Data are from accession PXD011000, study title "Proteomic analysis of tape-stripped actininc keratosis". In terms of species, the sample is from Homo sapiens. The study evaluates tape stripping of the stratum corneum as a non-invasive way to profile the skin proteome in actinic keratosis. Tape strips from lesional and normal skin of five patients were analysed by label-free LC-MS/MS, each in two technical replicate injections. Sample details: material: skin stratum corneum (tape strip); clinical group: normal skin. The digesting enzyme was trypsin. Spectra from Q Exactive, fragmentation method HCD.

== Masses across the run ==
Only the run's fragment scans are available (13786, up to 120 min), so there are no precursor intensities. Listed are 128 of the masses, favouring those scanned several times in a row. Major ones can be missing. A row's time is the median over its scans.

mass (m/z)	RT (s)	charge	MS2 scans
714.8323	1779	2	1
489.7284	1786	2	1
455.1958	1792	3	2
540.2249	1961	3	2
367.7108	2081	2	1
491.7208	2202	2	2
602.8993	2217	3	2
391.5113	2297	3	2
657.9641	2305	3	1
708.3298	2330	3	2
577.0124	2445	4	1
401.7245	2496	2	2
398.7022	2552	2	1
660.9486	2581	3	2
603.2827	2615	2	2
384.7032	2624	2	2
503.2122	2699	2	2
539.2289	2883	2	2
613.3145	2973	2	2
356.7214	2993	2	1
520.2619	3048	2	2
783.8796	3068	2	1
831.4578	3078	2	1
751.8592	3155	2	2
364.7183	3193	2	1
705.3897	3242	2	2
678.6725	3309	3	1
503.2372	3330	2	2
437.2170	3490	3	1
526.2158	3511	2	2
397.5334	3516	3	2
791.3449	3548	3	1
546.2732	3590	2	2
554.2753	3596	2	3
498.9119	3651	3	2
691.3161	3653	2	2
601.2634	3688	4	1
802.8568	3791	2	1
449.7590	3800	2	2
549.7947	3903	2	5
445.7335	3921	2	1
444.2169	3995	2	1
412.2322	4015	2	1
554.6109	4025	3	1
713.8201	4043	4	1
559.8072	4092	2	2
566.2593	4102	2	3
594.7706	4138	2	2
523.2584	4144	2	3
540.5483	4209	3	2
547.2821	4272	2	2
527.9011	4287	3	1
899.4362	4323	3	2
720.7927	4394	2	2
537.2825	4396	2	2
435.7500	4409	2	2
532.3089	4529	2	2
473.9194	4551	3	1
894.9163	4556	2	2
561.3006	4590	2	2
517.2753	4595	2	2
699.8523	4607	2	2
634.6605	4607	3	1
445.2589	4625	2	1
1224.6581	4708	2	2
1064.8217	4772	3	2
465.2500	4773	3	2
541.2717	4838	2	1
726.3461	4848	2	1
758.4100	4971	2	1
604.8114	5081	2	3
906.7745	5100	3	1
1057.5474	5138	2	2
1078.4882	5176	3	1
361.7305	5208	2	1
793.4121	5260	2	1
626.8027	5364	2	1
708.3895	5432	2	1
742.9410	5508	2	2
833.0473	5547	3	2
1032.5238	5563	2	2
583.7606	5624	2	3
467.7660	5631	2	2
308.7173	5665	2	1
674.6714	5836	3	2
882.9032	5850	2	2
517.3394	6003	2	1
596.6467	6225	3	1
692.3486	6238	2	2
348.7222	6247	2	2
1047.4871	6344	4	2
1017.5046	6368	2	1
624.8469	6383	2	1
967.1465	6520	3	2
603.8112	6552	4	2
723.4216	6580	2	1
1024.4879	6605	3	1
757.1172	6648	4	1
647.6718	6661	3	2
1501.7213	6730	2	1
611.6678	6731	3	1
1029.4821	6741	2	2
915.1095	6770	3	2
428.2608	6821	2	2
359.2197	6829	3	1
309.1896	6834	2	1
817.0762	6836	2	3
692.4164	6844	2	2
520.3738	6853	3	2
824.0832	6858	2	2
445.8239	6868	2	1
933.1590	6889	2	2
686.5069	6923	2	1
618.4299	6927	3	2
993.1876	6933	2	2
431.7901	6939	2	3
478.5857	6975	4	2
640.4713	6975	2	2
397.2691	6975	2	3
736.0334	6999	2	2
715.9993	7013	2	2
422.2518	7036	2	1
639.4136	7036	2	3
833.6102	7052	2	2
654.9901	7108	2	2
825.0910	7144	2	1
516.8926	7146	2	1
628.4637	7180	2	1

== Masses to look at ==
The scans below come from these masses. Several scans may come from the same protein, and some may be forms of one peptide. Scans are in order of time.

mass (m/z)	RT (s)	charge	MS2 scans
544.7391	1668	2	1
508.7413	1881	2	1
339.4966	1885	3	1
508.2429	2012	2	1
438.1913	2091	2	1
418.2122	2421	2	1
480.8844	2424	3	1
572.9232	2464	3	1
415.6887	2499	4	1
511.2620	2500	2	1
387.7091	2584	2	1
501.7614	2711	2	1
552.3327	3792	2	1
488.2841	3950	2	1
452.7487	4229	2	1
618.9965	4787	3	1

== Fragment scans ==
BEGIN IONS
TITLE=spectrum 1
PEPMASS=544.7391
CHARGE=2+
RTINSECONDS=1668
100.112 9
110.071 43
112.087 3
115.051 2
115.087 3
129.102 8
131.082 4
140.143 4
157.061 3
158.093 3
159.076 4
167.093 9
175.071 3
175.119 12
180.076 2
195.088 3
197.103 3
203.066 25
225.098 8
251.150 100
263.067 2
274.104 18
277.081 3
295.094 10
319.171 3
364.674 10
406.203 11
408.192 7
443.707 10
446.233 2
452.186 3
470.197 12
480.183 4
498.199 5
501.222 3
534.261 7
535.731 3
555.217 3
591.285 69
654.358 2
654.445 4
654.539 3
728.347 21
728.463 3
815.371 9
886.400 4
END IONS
Identified fragments:
m/z 175.119: y1
m/z 319.171: y3
m/z 406.203: y4
m/z 534.261: y5
m/z 591.285: y6
m/z 728.347: y7
m/z 364.674: y7++
m/z 815.371: y8
m/z 408.192: y8++
m/z 886.400: y9
m/z 443.707: y9++
m/z 501.222: y10++
m/z 203.066: b2
m/z 274.104: b3
m/z 498.199: b5
m/z 555.217: b6
m/z 158.093: y1-NH3
m/z 480.183: b5-H2O
m/z 175.071: a2
m/z 470.197: a5
m/z 535.731: p-H2O++
m/z 131.082: int AS-CO
m/z 159.076: int AS
m/z 167.093: int HG-CO
m/z 195.088: int HG
m/z 197.103: int SH-CO
m/z 225.098: int SH
m/z 110.071: immonium H
m/z 112.087: immonium R-NH3
Candidates, best first:
* SDASHGQSGSR: 0.99
Protein: Filaggrin (FLG, P20930)

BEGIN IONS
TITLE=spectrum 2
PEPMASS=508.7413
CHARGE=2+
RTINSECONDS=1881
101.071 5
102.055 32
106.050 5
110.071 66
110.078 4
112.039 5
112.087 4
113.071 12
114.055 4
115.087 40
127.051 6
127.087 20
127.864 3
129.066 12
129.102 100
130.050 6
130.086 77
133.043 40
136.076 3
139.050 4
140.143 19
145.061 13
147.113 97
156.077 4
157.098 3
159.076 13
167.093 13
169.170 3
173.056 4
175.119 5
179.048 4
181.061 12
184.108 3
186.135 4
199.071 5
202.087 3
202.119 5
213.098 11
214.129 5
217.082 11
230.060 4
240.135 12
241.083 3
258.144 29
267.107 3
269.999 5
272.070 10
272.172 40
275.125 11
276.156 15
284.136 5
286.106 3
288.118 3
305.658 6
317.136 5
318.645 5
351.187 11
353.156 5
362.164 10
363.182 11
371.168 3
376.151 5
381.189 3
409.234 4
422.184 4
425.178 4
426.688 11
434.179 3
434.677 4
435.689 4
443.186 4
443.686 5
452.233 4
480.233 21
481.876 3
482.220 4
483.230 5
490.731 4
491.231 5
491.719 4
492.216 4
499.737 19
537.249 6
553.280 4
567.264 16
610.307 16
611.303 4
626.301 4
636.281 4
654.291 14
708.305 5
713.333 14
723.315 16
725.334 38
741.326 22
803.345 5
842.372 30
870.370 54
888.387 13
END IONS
Identified fragments:
m/z 147.113: y1
m/z 276.156: y2
m/z 363.182: y3
m/z 537.249: y5
m/z 803.345: y7
m/z 214.129: b1
m/z 351.187: b2
m/z 480.233: b3
m/z 567.264: b4
m/z 284.136: b4++
m/z 654.291: b5
m/z 741.326: b6
m/z 371.168: b6++
m/z 870.370: b7
m/z 435.689: b7++
m/z 129.102: y1-H2O
m/z 130.086: y1-NH3
m/z 258.144: y2-H2O
m/z 275.125: b4-H2O++
m/z 636.281: b5-H2O
m/z 318.645: b5-H2O++
m/z 723.315: b6-H2O
m/z 362.164: b6-H2O++
m/z 426.688: b7-H2O++
m/z 186.135: a1
m/z 452.233: a3
m/z 626.301: a5
m/z 713.333: a6
m/z 842.372: a7
m/z 499.737: p-H2O++
m/z 199.071: int ES-H2O
m/z 217.082: int ES
m/z 267.107: int HE
m/z 102.055: immonium E
m/z 110.071: immonium H
m/z 112.087: immonium R-NH3
Candidates, best first:
* (+57.02)-RHESSSEK: 0.85
* something else: 0.15
Protein: Filaggrin (FLG, P20930)

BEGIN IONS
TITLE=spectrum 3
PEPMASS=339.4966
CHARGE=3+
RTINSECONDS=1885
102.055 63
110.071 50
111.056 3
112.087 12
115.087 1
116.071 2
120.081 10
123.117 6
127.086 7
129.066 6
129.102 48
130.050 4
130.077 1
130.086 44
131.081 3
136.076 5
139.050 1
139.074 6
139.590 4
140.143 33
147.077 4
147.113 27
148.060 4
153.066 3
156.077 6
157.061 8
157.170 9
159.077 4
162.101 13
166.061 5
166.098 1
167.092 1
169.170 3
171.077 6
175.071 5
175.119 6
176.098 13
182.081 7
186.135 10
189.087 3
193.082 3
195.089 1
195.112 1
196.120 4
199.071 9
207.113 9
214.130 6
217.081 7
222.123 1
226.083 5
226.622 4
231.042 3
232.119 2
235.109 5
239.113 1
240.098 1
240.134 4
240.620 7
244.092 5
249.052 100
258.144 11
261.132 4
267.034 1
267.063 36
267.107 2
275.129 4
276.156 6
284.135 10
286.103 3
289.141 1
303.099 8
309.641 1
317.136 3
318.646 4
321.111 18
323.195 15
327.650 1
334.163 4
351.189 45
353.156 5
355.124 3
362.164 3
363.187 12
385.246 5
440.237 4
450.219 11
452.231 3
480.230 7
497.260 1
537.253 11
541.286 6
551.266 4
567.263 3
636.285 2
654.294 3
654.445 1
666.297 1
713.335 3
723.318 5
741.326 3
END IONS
The same neutral mass as scan 2, at another charge and at about the same time. Recurring here: that scan's b4, b4++, b5, b6, y1, y2, y3 and y5.
Identified fragments:
m/z 147.113: y1
m/z 276.156: y2
m/z 363.187: y3
m/z 450.219: y4
m/z 537.253: y5
m/z 666.297: y6
m/z 214.130: b1
m/z 351.189: b2
m/z 176.098: b2++
m/z 480.230: b3
m/z 240.620: b3++
m/z 567.263: b4
m/z 284.135: b4++
m/z 654.294: b5
m/z 327.650: b5++
m/z 741.326: b6
m/z 129.102: y1-H2O
m/z 130.086: y1-NH3
m/z 258.144: y2-H2O
m/z 334.163: b2-NH3
m/z 167.092: b2-H2O++
m/z 275.129: b4-H2O++
m/z 636.285: b5-H2O
m/z 318.646: b5-H2O++
m/z 723.318: b6-H2O
m/z 362.164: b6-H2O++
m/z 186.135: a1
m/z 323.195: a2
m/z 452.231: a3
m/z 713.335: a6
m/z 102.055: immonium E
m/z 110.071: immonium H
m/z 112.087: immonium R-NH3
Candidates, best first:
* (+57.02)-RHESSSEK: 0.60
* RH(+57.02)ESSSEK: 0.25
* something else: 0.15
Protein: Filaggrin (FLG, P20930)

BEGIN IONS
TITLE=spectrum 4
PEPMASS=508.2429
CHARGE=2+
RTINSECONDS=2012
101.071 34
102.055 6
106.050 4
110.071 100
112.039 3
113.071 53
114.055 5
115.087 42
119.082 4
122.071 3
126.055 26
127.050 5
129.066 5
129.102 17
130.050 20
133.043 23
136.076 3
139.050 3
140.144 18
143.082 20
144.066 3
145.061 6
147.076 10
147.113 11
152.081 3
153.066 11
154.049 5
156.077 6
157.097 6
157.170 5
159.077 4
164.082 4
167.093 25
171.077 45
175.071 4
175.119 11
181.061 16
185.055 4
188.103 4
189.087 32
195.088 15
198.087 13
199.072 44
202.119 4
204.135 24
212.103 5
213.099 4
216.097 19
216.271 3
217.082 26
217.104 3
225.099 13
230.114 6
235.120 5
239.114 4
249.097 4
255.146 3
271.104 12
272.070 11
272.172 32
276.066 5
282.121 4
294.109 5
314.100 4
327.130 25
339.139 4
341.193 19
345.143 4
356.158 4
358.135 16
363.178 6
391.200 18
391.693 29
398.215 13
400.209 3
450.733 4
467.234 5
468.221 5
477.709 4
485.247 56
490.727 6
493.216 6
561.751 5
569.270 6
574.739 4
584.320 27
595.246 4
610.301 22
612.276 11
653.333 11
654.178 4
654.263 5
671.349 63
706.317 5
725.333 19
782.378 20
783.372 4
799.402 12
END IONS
Identified fragments:
m/z 147.113: y1
m/z 204.135: y2
m/z 341.193: y3
m/z 398.215: y4
m/z 485.247: y5
m/z 584.320: y6
m/z 671.349: y7
m/z 799.402: y8
m/z 400.209: y8++
m/z 450.733: y9++
m/z 217.082: b2
m/z 345.143: b3
m/z 129.102: y1-H2O
m/z 467.234: y5-H2O
m/z 468.221: y5-NH3
m/z 653.333: y7-H2O
m/z 782.378: y8-NH3
m/z 391.200: y8-H2O++
m/z 391.693: y8-NH3++
m/z 199.072: b2-H2O
m/z 327.130: b3-H2O
m/z 189.087: a2
m/z 127.050: int SG-H2O
m/z 145.061: int SG
m/z 167.093: int GH-CO
m/z 188.103: int QS-CO
m/z 195.088: int GH
m/z 198.087: int QS-H2O
m/z 202.119: int TQ-CO
m/z 212.103: int TQ-H2O
m/z 216.097: int QS
m/z 230.114: int TQ
m/z 282.121: int SGH
m/z 339.139: int SGHG
m/z 101.071: immonium Q
m/z 110.071: immonium H
Candidates, best first:
* DTQSVSGHGK: 0.99
Protein: Filaggrin (FLG, P20930)

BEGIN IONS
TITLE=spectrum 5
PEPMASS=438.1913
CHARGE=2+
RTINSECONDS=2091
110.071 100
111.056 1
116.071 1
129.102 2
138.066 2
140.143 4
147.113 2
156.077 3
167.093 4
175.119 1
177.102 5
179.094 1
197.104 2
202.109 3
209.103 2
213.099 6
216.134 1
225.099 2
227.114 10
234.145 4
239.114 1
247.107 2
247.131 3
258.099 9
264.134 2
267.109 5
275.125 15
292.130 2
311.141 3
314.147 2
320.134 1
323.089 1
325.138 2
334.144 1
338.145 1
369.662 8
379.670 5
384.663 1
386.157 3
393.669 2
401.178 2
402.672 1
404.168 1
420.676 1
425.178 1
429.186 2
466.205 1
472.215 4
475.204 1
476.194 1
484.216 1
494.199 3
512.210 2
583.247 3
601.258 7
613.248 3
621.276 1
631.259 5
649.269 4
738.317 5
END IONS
Identified fragments:
m/z 227.114: y2
m/z 314.147: y3
m/z 401.178: y4
m/z 472.215: y5
m/z 601.258: y6
m/z 738.317: y7
m/z 369.662: y7++
m/z 275.125: b2
m/z 404.168: b3
m/z 475.204: b4
m/z 649.269: b6
m/z 325.138: b6++
m/z 393.669: b7++
m/z 209.103: y2-H2O
m/z 583.247: y6-H2O
m/z 292.130: y6-H2O++
m/z 386.157: b3-H2O
m/z 631.259: b6-H2O
m/z 384.663: b7-H2O++
m/z 247.131: a2
m/z 621.276: a6
m/z 429.186: p-H2O++
m/z 197.104: int SH-CO
m/z 225.099: int SH
m/z 239.114: int HE-CO
m/z 267.109: int HE
m/z 320.134: int HEA-H2O
m/z 338.145: int HEA
m/z 425.178: int HEAS
m/z 110.071: immonium H
Candidates, best first:
* HHEASSHA: 0.99
Protein: Filaggrin (FLG, P20930)

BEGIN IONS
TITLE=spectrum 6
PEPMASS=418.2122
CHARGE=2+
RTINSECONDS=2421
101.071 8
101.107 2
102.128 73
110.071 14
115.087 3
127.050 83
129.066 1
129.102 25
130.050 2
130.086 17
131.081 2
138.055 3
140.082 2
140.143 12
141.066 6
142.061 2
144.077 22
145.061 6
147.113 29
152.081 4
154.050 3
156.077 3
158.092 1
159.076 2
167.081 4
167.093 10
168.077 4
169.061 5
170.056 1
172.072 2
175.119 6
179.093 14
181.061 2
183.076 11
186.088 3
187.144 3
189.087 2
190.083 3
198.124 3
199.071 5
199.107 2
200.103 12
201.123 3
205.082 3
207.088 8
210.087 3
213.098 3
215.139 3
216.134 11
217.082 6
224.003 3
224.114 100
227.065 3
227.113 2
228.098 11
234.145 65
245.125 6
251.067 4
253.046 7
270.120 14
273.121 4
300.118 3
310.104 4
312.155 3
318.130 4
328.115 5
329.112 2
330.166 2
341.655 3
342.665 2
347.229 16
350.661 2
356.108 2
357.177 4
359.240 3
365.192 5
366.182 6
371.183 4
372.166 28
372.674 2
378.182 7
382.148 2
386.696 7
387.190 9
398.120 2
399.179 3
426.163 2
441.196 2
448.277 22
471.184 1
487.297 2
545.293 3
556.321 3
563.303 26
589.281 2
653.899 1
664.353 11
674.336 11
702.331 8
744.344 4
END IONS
Identified fragments:
m/z 147.113: y1
m/z 234.145: y2
m/z 347.229: y3
m/z 448.277: y4
m/z 563.303: y5
m/z 664.353: y6
m/z 172.072: b1
m/z 273.121: b2
m/z 129.102: y1-H2O
m/z 130.086: y1-NH3
m/z 216.134: y2-H2O
m/z 545.293: y5-H2O
m/z 471.184: b4-H2O
m/z 144.077: a1
m/z 245.125: a2
m/z 300.118: int TDT-H2O
m/z 312.155: int DTL-H2O
m/z 318.130: int TDT
m/z 330.166: int DTL
m/z 101.107: immonium K
Candidates, best first:
* (+57.02)-NTDTLSK: 0.90
Protein: Filaggrin (FLG, P20930) (or a close relative)

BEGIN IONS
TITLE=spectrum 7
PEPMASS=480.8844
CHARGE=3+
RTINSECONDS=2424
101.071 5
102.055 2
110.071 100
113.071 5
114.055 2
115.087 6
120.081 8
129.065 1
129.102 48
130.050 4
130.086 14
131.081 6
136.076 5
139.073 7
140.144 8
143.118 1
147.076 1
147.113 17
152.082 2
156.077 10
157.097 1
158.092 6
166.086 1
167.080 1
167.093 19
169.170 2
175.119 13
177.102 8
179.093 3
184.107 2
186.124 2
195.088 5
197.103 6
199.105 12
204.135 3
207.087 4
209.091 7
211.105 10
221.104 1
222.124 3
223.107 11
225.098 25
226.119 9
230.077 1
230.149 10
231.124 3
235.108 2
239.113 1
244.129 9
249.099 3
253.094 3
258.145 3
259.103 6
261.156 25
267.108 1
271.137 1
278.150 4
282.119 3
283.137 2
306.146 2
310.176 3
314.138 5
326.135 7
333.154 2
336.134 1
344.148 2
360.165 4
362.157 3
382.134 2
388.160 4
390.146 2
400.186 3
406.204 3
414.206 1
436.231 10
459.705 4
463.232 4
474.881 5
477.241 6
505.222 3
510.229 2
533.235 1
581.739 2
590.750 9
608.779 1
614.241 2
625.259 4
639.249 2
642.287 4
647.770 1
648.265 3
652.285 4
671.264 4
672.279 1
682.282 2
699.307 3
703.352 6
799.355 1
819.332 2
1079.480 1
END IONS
Identified fragments:
m/z 147.113: y1
m/z 261.156: y2
m/z 131.081: y2++
m/z 505.222: y4
m/z 642.287: y5
m/z 1079.480: y8
m/z 608.779: y9++
m/z 652.285: y10++
m/z 225.098: b2
m/z 362.157: b3
m/z 671.264: b5
m/z 336.134: b5++
m/z 799.355: b6
m/z 400.186: b6++
m/z 533.235: b8++
m/z 590.750: b9++
m/z 647.770: b10++
m/z 129.102: y1-H2O
m/z 130.086: y1-NH3
m/z 244.129: y2-NH3
m/z 625.259: y5-NH3
m/z 207.087: b2-H2O
m/z 344.148: b3-H2O
m/z 459.705: b7-H2O++
m/z 581.739: b9-H2O++
m/z 639.249: b10-NH3++
m/z 197.103: a2
m/z 474.881: p-H2O+++
m/z 230.077: int DN
m/z 239.113: int HE-CO
m/z 249.099: int HE-H2O
m/z 267.108: int HE
m/z 382.134: int HED
m/z 510.229: int DKHE
m/z 102.055: immonium E
m/z 110.071: immonium H
Candidates, best first:
* HSHH(+57.02)DKHEDNK: 0.55
* HSHHD(+57.02)KHEDNK: 0.10
* HSHHDK(+57.02)HEDNK: 0.05
* something else: 0.30
Protein: Filaggrin (FLG, P20930), if the peptide is right

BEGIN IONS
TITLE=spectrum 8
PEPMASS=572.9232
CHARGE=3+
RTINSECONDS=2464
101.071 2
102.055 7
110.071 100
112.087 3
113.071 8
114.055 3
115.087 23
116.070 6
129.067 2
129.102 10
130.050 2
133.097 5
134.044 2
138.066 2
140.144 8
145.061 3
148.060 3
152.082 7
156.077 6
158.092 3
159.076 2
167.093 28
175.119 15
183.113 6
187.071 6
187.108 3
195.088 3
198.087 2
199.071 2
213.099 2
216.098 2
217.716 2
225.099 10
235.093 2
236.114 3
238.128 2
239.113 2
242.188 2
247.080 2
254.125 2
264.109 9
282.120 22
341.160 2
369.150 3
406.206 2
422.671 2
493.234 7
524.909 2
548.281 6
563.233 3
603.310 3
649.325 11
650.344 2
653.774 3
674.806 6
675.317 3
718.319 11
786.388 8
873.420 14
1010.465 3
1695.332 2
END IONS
Identified fragments:
m/z 175.119: y1
m/z 548.281: y5
m/z 649.325: y6
m/z 786.388: y7
m/z 873.420: y8
m/z 1010.465: y9
m/z 674.806: y12++
m/z 718.319: y13++
m/z 145.061: b2
m/z 282.120: b3
m/z 369.150: b4
m/z 422.671: b8++
m/z 158.092: y1-NH3
m/z 264.109: b3-H2O
m/z 254.125: a3
m/z 167.093: int GH-CO
m/z 195.088: int GH
m/z 198.087: int SQ-H2O
m/z 216.098: int SQ
m/z 225.099: int HS
m/z 239.113: int HT
m/z 101.071: immonium Q
m/z 110.071: immonium H
m/z 112.087: immonium R-NH3
Candidates, best first:
* SGHSGSH(+57.02)HSHTTSQGR: 0.60
* SGHSGSHH(+57.02)SHTTSQGR: 0.10
* something else: 0.30
Protein: Filaggrin (FLG, P20930), if the peptide is right

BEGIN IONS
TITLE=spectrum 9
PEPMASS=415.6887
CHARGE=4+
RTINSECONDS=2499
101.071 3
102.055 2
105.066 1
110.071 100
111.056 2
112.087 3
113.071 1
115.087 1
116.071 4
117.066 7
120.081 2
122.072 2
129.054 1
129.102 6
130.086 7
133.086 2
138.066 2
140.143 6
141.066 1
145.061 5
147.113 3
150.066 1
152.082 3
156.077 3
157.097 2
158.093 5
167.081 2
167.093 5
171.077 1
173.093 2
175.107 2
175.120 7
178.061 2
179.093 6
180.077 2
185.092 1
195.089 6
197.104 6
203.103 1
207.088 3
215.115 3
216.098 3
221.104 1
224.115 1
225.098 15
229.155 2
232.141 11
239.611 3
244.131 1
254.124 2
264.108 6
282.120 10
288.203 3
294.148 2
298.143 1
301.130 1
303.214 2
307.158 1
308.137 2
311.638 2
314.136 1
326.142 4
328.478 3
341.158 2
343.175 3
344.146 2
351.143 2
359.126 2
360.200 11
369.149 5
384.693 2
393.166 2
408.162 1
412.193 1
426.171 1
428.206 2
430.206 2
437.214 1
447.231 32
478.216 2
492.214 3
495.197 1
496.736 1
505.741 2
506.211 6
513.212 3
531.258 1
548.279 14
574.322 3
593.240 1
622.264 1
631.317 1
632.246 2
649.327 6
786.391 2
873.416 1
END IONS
Identified fragments:
m/z 175.120: y1
m/z 232.141: y2
m/z 360.200: y3
m/z 447.231: y4
m/z 548.279: y5
m/z 649.327: y6
m/z 786.391: y7
m/z 873.416: y8
m/z 437.214: y8++
m/z 505.741: y9++
m/z 412.193: y11+++
m/z 145.061: b2
m/z 282.120: b3
m/z 369.149: b4
m/z 426.171: b5
m/z 513.212: b6
m/z 506.211: b10++
m/z 158.093: y1-NH3
m/z 215.115: y2-NH3
m/z 343.175: y3-NH3
m/z 430.206: y4-NH3
m/z 531.258: y5-NH3
m/z 631.317: y6-H2O
m/z 384.693: y7-H2O++
m/z 428.206: y8-H2O++
m/z 496.736: y9-H2O++
m/z 264.108: b3-H2O
m/z 351.143: b4-H2O
m/z 408.162: b5-H2O
m/z 495.197: b6-H2O
m/z 632.246: b7-H2O
m/z 117.066: a2
m/z 254.124: a3
m/z 341.158: a4
m/z 167.093: int GH-CO
m/z 175.107: int TT-CO
m/z 185.092: int TT-H2O
m/z 195.089: int GH
m/z 197.104: int HS-CO
m/z 203.103: int TT
m/z 207.088: int HS-H2O
m/z 216.098: int SQ
m/z 225.098: int HS
m/z 101.071: immonium Q
m/z 110.071: immonium H
m/z 112.087: immonium R-NH3
Candidates, best first:
* SGHSGSHHSHTTSQGR: 0.99
Protein: Filaggrin (FLG, P20930)

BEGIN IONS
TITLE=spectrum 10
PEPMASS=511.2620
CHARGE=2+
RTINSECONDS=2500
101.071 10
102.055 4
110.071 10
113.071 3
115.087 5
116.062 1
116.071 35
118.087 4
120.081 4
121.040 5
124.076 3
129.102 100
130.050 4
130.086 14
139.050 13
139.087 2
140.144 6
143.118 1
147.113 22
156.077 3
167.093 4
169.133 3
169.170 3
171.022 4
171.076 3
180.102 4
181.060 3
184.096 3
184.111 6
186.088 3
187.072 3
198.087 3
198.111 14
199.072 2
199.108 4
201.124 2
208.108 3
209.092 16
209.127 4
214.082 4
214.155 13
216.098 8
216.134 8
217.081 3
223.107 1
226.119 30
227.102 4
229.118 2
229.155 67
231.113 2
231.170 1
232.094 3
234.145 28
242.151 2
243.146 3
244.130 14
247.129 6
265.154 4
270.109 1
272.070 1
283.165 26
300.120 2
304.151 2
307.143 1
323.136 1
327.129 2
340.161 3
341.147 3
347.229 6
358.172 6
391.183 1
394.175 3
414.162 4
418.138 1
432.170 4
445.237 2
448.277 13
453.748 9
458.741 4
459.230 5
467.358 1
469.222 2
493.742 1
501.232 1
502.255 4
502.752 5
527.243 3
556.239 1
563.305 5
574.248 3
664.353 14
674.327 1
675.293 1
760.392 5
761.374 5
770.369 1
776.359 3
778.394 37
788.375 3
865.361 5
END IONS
Relative to scan 6, the neutral mass is about 186.10 Da heavier. Recurring here: scan 6's y1, y2, y3, y4, y5 and y6. Moved by the same mass: that scan's b1 to 358.172 (b3 here).
Identified fragments:
m/z 147.113: y1
m/z 234.145: y2
m/z 347.229: y3
m/z 448.277: y4
m/z 563.305: y5
m/z 664.353: y6
m/z 778.394: y7
m/z 453.748: y8++
m/z 244.130: b2
m/z 358.172: b3
m/z 574.248: b5
m/z 675.293: b6
m/z 788.375: b7
m/z 129.102: y1-H2O
m/z 130.086: y1-NH3
m/z 761.374: y7-NH3
m/z 445.237: y8-NH3++
m/z 226.119: b2-H2O
m/z 227.102: b2-NH3
m/z 340.161: b3-H2O
m/z 341.147: b3-NH3
m/z 556.239: b5-H2O
m/z 770.369: b7-H2O
m/z 216.134: a2
m/z 502.255: p-H2O++
m/z 502.752: p-NH3++
m/z 432.170: int NTDT
Candidates, best first:
* DKNTDTLSK: 0.99
Protein: Filaggrin (FLG, P20930)

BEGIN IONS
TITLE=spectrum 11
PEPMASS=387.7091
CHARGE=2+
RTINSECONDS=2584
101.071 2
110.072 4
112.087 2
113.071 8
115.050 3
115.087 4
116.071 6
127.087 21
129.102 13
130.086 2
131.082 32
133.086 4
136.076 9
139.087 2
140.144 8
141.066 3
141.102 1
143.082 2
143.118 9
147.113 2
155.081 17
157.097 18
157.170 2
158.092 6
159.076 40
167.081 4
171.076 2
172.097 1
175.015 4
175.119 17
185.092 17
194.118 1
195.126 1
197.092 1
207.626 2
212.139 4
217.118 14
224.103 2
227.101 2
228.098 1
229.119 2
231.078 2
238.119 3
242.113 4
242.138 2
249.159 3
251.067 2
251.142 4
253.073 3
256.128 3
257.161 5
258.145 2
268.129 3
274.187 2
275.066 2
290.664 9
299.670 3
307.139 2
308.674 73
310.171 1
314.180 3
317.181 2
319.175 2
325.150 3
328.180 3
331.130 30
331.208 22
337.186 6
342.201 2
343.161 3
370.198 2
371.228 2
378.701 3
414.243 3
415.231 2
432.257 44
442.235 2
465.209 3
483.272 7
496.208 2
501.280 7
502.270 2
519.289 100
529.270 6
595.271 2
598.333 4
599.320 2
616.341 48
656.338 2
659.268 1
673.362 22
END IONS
Identified fragments:
m/z 175.119: y1
m/z 274.187: y2
m/z 331.208: y3
m/z 432.257: y4
m/z 519.289: y5
m/z 616.341: y6
m/z 308.674: y6++
m/z 673.362: y7
m/z 337.186: y7++
m/z 159.076: b2
m/z 256.128: b3
m/z 343.161: b4
m/z 158.092: y1-NH3
m/z 257.161: y2-NH3
m/z 314.180: y3-NH3
m/z 414.243: y4-H2O
m/z 415.231: y4-NH3
m/z 207.626: y4-H2O++
m/z 501.280: y5-H2O
m/z 251.142: y5-H2O++
m/z 598.333: y6-H2O
m/z 599.320: y6-NH3
m/z 299.670: y6-H2O++
m/z 656.338: y7-NH3
m/z 328.180: y7-H2O++
m/z 141.066: b2-H2O
m/z 238.119: b3-H2O
m/z 325.150: b4-H2O
m/z 131.082: a2
m/z 378.701: p-H2O++
m/z 127.087: int GP-CO
m/z 129.102: int GV-CO
m/z 155.081: int GP
m/z 157.097: int GV
m/z 167.081: int PS-H2O
m/z 185.092: int PS
m/z 224.103: int GPS-H2O
m/z 242.113: int GPS
m/z 258.145: int TGV
m/z 112.087: immonium R-NH3
Candidates, best first:
* TGPSTGVR: 0.99
Protein: Filaggrin (FLG, P20930)

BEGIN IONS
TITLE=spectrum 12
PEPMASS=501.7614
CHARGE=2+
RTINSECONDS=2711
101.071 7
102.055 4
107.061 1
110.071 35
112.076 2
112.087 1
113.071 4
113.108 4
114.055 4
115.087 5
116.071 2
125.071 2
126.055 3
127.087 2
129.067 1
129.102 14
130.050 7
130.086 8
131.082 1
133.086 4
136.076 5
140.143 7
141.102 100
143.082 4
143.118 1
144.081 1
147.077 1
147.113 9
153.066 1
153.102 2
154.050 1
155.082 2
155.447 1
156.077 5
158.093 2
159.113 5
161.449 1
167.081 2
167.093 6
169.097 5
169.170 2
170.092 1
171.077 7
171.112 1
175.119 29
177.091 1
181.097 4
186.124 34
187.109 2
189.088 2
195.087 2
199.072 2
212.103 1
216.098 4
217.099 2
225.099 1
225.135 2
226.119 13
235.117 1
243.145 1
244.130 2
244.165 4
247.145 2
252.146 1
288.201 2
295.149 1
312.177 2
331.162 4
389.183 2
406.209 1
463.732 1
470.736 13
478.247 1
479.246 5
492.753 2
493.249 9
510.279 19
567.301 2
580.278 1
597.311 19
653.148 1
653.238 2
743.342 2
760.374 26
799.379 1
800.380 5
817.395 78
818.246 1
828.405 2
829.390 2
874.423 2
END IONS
Identified fragments:
m/z 175.119: y1
m/z 312.177: y2
m/z 510.279: y4
m/z 597.311: y5
m/z 760.374: y6
m/z 817.395: y7
m/z 186.124: b1
m/z 243.145: b2
m/z 406.209: b3
m/z 828.405: b7
m/z 158.093: y1-NH3
m/z 295.149: y2-NH3
m/z 743.342: y6-NH3
m/z 799.379: y7-H2O
m/z 225.135: b2-H2O
m/z 226.119: b2-NH3
m/z 389.183: b3-NH3
m/z 492.753: p-H2O++
m/z 110.071: immonium H
m/z 112.087: immonium R-NH3
m/z 136.076: immonium Y
Candidates, best first:
* (+57.02)-KGYSPTHR: 0.80
* K(+57.02)GYSPTHR: 0.10
Protein: Filaggrin (FLG, P20930)

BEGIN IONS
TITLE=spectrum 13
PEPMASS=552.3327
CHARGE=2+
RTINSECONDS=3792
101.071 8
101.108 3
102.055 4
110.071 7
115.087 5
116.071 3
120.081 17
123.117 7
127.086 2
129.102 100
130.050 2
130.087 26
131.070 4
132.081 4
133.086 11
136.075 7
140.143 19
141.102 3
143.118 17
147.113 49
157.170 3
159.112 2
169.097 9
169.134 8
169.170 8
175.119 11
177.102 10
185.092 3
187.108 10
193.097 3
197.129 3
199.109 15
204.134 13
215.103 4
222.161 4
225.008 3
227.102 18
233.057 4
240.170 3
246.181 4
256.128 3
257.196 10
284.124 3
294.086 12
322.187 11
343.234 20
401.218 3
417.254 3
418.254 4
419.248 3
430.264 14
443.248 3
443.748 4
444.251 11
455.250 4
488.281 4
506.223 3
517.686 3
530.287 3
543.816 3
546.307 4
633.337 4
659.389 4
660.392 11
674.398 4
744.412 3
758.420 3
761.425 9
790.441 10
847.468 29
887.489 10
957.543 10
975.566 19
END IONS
Identified fragments:
m/z 147.113: y1
m/z 246.181: y2
m/z 343.234: y3
m/z 430.264: y4
m/z 790.441: y7
m/z 847.468: y8
m/z 975.566: y9
m/z 488.281: y9++
m/z 257.196: b2
m/z 674.398: b6
m/z 761.425: b7
m/z 957.543: b9
m/z 129.102: y1-H2O
m/z 130.087: y1-NH3
m/z 240.170: b2-NH3
m/z 744.412: b7-NH3
m/z 101.108: a1
m/z 543.816: p-NH3++
m/z 120.081: immonium F
Candidates, best first:
* KKGNFVSPVK: 0.99
Protein: Pro-cathepsin H (CTSH, P09668)

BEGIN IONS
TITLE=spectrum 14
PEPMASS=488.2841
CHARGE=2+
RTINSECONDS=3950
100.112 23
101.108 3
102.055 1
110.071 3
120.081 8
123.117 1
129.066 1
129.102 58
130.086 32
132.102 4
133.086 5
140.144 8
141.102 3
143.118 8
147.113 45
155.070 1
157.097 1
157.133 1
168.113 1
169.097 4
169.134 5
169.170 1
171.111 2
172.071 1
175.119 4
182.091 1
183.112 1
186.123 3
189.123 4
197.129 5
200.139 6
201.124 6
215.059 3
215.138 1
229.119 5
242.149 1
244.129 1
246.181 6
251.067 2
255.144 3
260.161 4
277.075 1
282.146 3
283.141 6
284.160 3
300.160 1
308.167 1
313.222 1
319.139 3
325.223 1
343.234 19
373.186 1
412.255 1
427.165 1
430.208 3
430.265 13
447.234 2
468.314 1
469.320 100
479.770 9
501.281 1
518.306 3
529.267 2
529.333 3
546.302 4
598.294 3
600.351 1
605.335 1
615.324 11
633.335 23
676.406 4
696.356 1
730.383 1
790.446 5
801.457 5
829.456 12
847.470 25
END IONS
Compared with scan 13, this peptide measures about 128.10 Da lighter. The peaks in common include that scan's y1, y2, y3, y4, y7 and y8. Moved by the same mass: scan 13's b6 to 546.302 (b5 here), b7 to 633.335 (b6 here), b9 to 829.456 (b8 here).
Identified fragments:
m/z 147.113: y1
m/z 246.181: y2
m/z 343.234: y3
m/z 430.265: y4
m/z 529.333: y5
m/z 676.406: y6
m/z 790.446: y7
m/z 847.470: y8
m/z 186.123: b2
m/z 447.234: b4
m/z 546.302: b5
m/z 633.335: b6
m/z 730.383: b7
m/z 829.456: b8
m/z 129.102: y1-H2O
m/z 130.086: y1-NH3
m/z 325.223: y3-H2O
m/z 412.255: y4-H2O
m/z 168.113: b2-H2O
m/z 169.097: b2-NH3
m/z 283.141: b3-NH3
m/z 430.208: b4-NH3
m/z 615.324: b6-H2O
m/z 308.167: b6-H2O++
m/z 101.108: a1
m/z 518.306: a5
m/z 801.457: a8
m/z 479.770: p-NH3++
m/z 169.134: int PV-CO
m/z 172.071: int GN
m/z 197.129: int PV
m/z 284.160: int VSP
m/z 319.139: int GNF
m/z 120.081: immonium F
Candidates, best first:
* KGNFVSPVK: 0.99
Protein: Pro-cathepsin H (CTSH, P09668)

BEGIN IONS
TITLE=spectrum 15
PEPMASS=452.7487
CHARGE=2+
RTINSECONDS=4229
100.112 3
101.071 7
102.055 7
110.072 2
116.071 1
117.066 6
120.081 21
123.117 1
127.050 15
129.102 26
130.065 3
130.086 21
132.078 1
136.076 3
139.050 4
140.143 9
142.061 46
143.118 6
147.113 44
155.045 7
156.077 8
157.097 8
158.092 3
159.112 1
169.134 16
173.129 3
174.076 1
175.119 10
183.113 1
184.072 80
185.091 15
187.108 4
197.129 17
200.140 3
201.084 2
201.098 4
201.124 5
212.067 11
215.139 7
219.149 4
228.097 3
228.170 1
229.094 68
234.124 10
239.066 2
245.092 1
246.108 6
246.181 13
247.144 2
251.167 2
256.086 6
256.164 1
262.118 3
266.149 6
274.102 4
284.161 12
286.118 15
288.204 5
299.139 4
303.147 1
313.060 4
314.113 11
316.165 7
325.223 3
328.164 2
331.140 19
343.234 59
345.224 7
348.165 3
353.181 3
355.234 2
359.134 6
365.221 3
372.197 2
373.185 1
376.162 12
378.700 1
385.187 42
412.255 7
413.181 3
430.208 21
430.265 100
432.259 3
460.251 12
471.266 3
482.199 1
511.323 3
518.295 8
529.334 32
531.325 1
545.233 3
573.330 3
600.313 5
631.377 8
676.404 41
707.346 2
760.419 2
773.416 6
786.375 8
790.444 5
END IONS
Relative to scan 14, the neutral mass is about 71.07 Da lighter. Shared peaks include scan 14's y1, y2, y3, y4, y5, y6 and y7. Shifted by that mass: that scan's b4 to 376.162 (b3 here).
Identified fragments:
m/z 147.113: y1
m/z 246.181: y2
m/z 343.234: y3
m/z 430.265: y4
m/z 529.334: y5
m/z 676.404: y6
m/z 790.444: y7
m/z 229.094: b2
m/z 376.162: b3
m/z 129.102: y1-H2O
m/z 130.086: y1-NH3
m/z 228.170: y2-H2O
m/z 325.223: y3-H2O
m/z 412.255: y4-H2O
m/z 511.323: y5-H2O
m/z 256.164: y5-H2O++
m/z 773.416: y7-NH3
m/z 212.067: b2-NH3
m/z 359.134: b3-NH3
m/z 545.233: b5-NH3
m/z 201.098: a2
m/z 348.165: a3
m/z 157.097: int SP-CO
m/z 159.112: int VS-CO
m/z 169.134: int PV-CO
m/z 185.091: int SP
m/z 187.108: int VS
m/z 197.129: int PV
m/z 219.149: int FV-CO
m/z 234.124: int NF-CO
m/z 247.144: int FV
m/z 262.118: int NF
m/z 266.149: int VSP-H2O
m/z 284.161: int VSP
m/z 120.081: immonium F
Candidates, best first:
* (+57.02)-GNFVSPVK: 0.85
* something else: 0.15
Protein: Pro-cathepsin H (CTSH, P09668)

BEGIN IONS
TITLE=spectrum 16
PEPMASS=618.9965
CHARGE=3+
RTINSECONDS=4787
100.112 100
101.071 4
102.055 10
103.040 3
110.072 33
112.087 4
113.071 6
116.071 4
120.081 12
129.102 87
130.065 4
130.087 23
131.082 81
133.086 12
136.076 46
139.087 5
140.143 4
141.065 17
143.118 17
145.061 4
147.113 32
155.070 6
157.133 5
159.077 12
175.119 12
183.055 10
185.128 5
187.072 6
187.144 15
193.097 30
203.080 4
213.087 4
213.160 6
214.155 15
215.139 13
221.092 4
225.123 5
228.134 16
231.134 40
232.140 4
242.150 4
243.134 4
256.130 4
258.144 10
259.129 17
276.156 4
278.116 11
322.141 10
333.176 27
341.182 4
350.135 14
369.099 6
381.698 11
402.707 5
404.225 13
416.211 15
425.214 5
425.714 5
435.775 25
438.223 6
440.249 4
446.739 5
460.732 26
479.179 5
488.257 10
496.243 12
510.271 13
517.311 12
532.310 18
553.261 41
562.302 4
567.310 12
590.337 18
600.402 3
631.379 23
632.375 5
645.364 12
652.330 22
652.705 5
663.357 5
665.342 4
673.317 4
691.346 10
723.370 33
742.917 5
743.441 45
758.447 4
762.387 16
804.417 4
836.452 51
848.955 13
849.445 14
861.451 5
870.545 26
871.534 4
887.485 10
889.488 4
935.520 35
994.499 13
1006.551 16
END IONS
Identified fragments:
m/z 147.113: y1
m/z 276.156: y2
m/z 333.176: y3
m/z 496.243: y4
m/z 553.261: y5
m/z 652.330: y6
m/z 723.370: y7
m/z 836.452: y8
m/z 935.520: y9
m/z 1006.551: y10
m/z 742.917: y14++
m/z 848.955: y16++
m/z 159.077: b1
m/z 256.130: b2
m/z 425.214: b7++
m/z 460.732: b8++
m/z 510.271: b9++
m/z 129.102: y1-H2O
m/z 130.087: y1-NH3
m/z 258.144: y2-H2O
m/z 259.129: y2-NH3
m/z 416.211: b7-H2O++
m/z 131.082: a1
m/z 228.134: a2
m/z 278.116: int GYG
m/z 341.182: int PDK
m/z 350.135: int YGE
m/z 440.249: int PDKV
m/z 102.055: immonium E
m/z 110.072: immonium H
m/z 136.076: immonium Y
m/z 425.714: b7++ iso1
Candidates, best first:
* (+57.02)-TPDKVNHAVLAVGYGEK: 0.85
* something else: 0.15
Protein: Pro-cathepsin H (CTSH, P09668)

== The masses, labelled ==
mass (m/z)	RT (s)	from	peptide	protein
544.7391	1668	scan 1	SDASHGQSGSR	FLG
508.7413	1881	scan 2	(+57.02)-RHESSSEK	FLG
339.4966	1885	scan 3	(+57.02)-RHESSSEK (site uncertain)	FLG
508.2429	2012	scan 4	DTQSVSGHGK	FLG
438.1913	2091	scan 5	HHEASSHA	FLG
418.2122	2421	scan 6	(+57.02)-NTDTLSK	FLG (or a close relative)
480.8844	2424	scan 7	HSHH(+57.02)DKHEDNK (uncertain)	FLG, if the peptide is right
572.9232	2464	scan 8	SGHSGSH(+57.02)HSHTTSQGR (uncertain)	FLG, if the peptide is right
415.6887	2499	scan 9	SGHSGSHHSHTTSQGR	FLG
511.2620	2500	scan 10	DKNTDTLSK	FLG
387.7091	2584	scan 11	TGPSTGVR	FLG
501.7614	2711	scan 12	(+57.02)-KGYSPTHR (site uncertain)	FLG
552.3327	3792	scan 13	KKGNFVSPVK	CTSH
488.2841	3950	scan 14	KGNFVSPVK	CTSH
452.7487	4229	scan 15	(+57.02)-GNFVSPVK	CTSH
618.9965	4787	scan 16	(+57.02)-TPDKVNHAVLAVGYGEK	CTSH

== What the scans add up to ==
- Scans 1, 2, 3, 4, 5, 6, 9, 10, 11 and 12: 9 peptides of Filaggrin (FLG, P20930). These scans cover residues 22-30, 151-158, 162-169, 433-442, 539-565, 810-817 and 913-920 of its 4061 residues. 1 of the peptides could also come from a close relative. Scans 7 and 8 may belong here too.
- Scans 13, 14, 15 and 16: 4 peptides of Pro-cathepsin H (CTSH, P09668). These scans cover residues 124-133 and 275-291 of its 335 residues.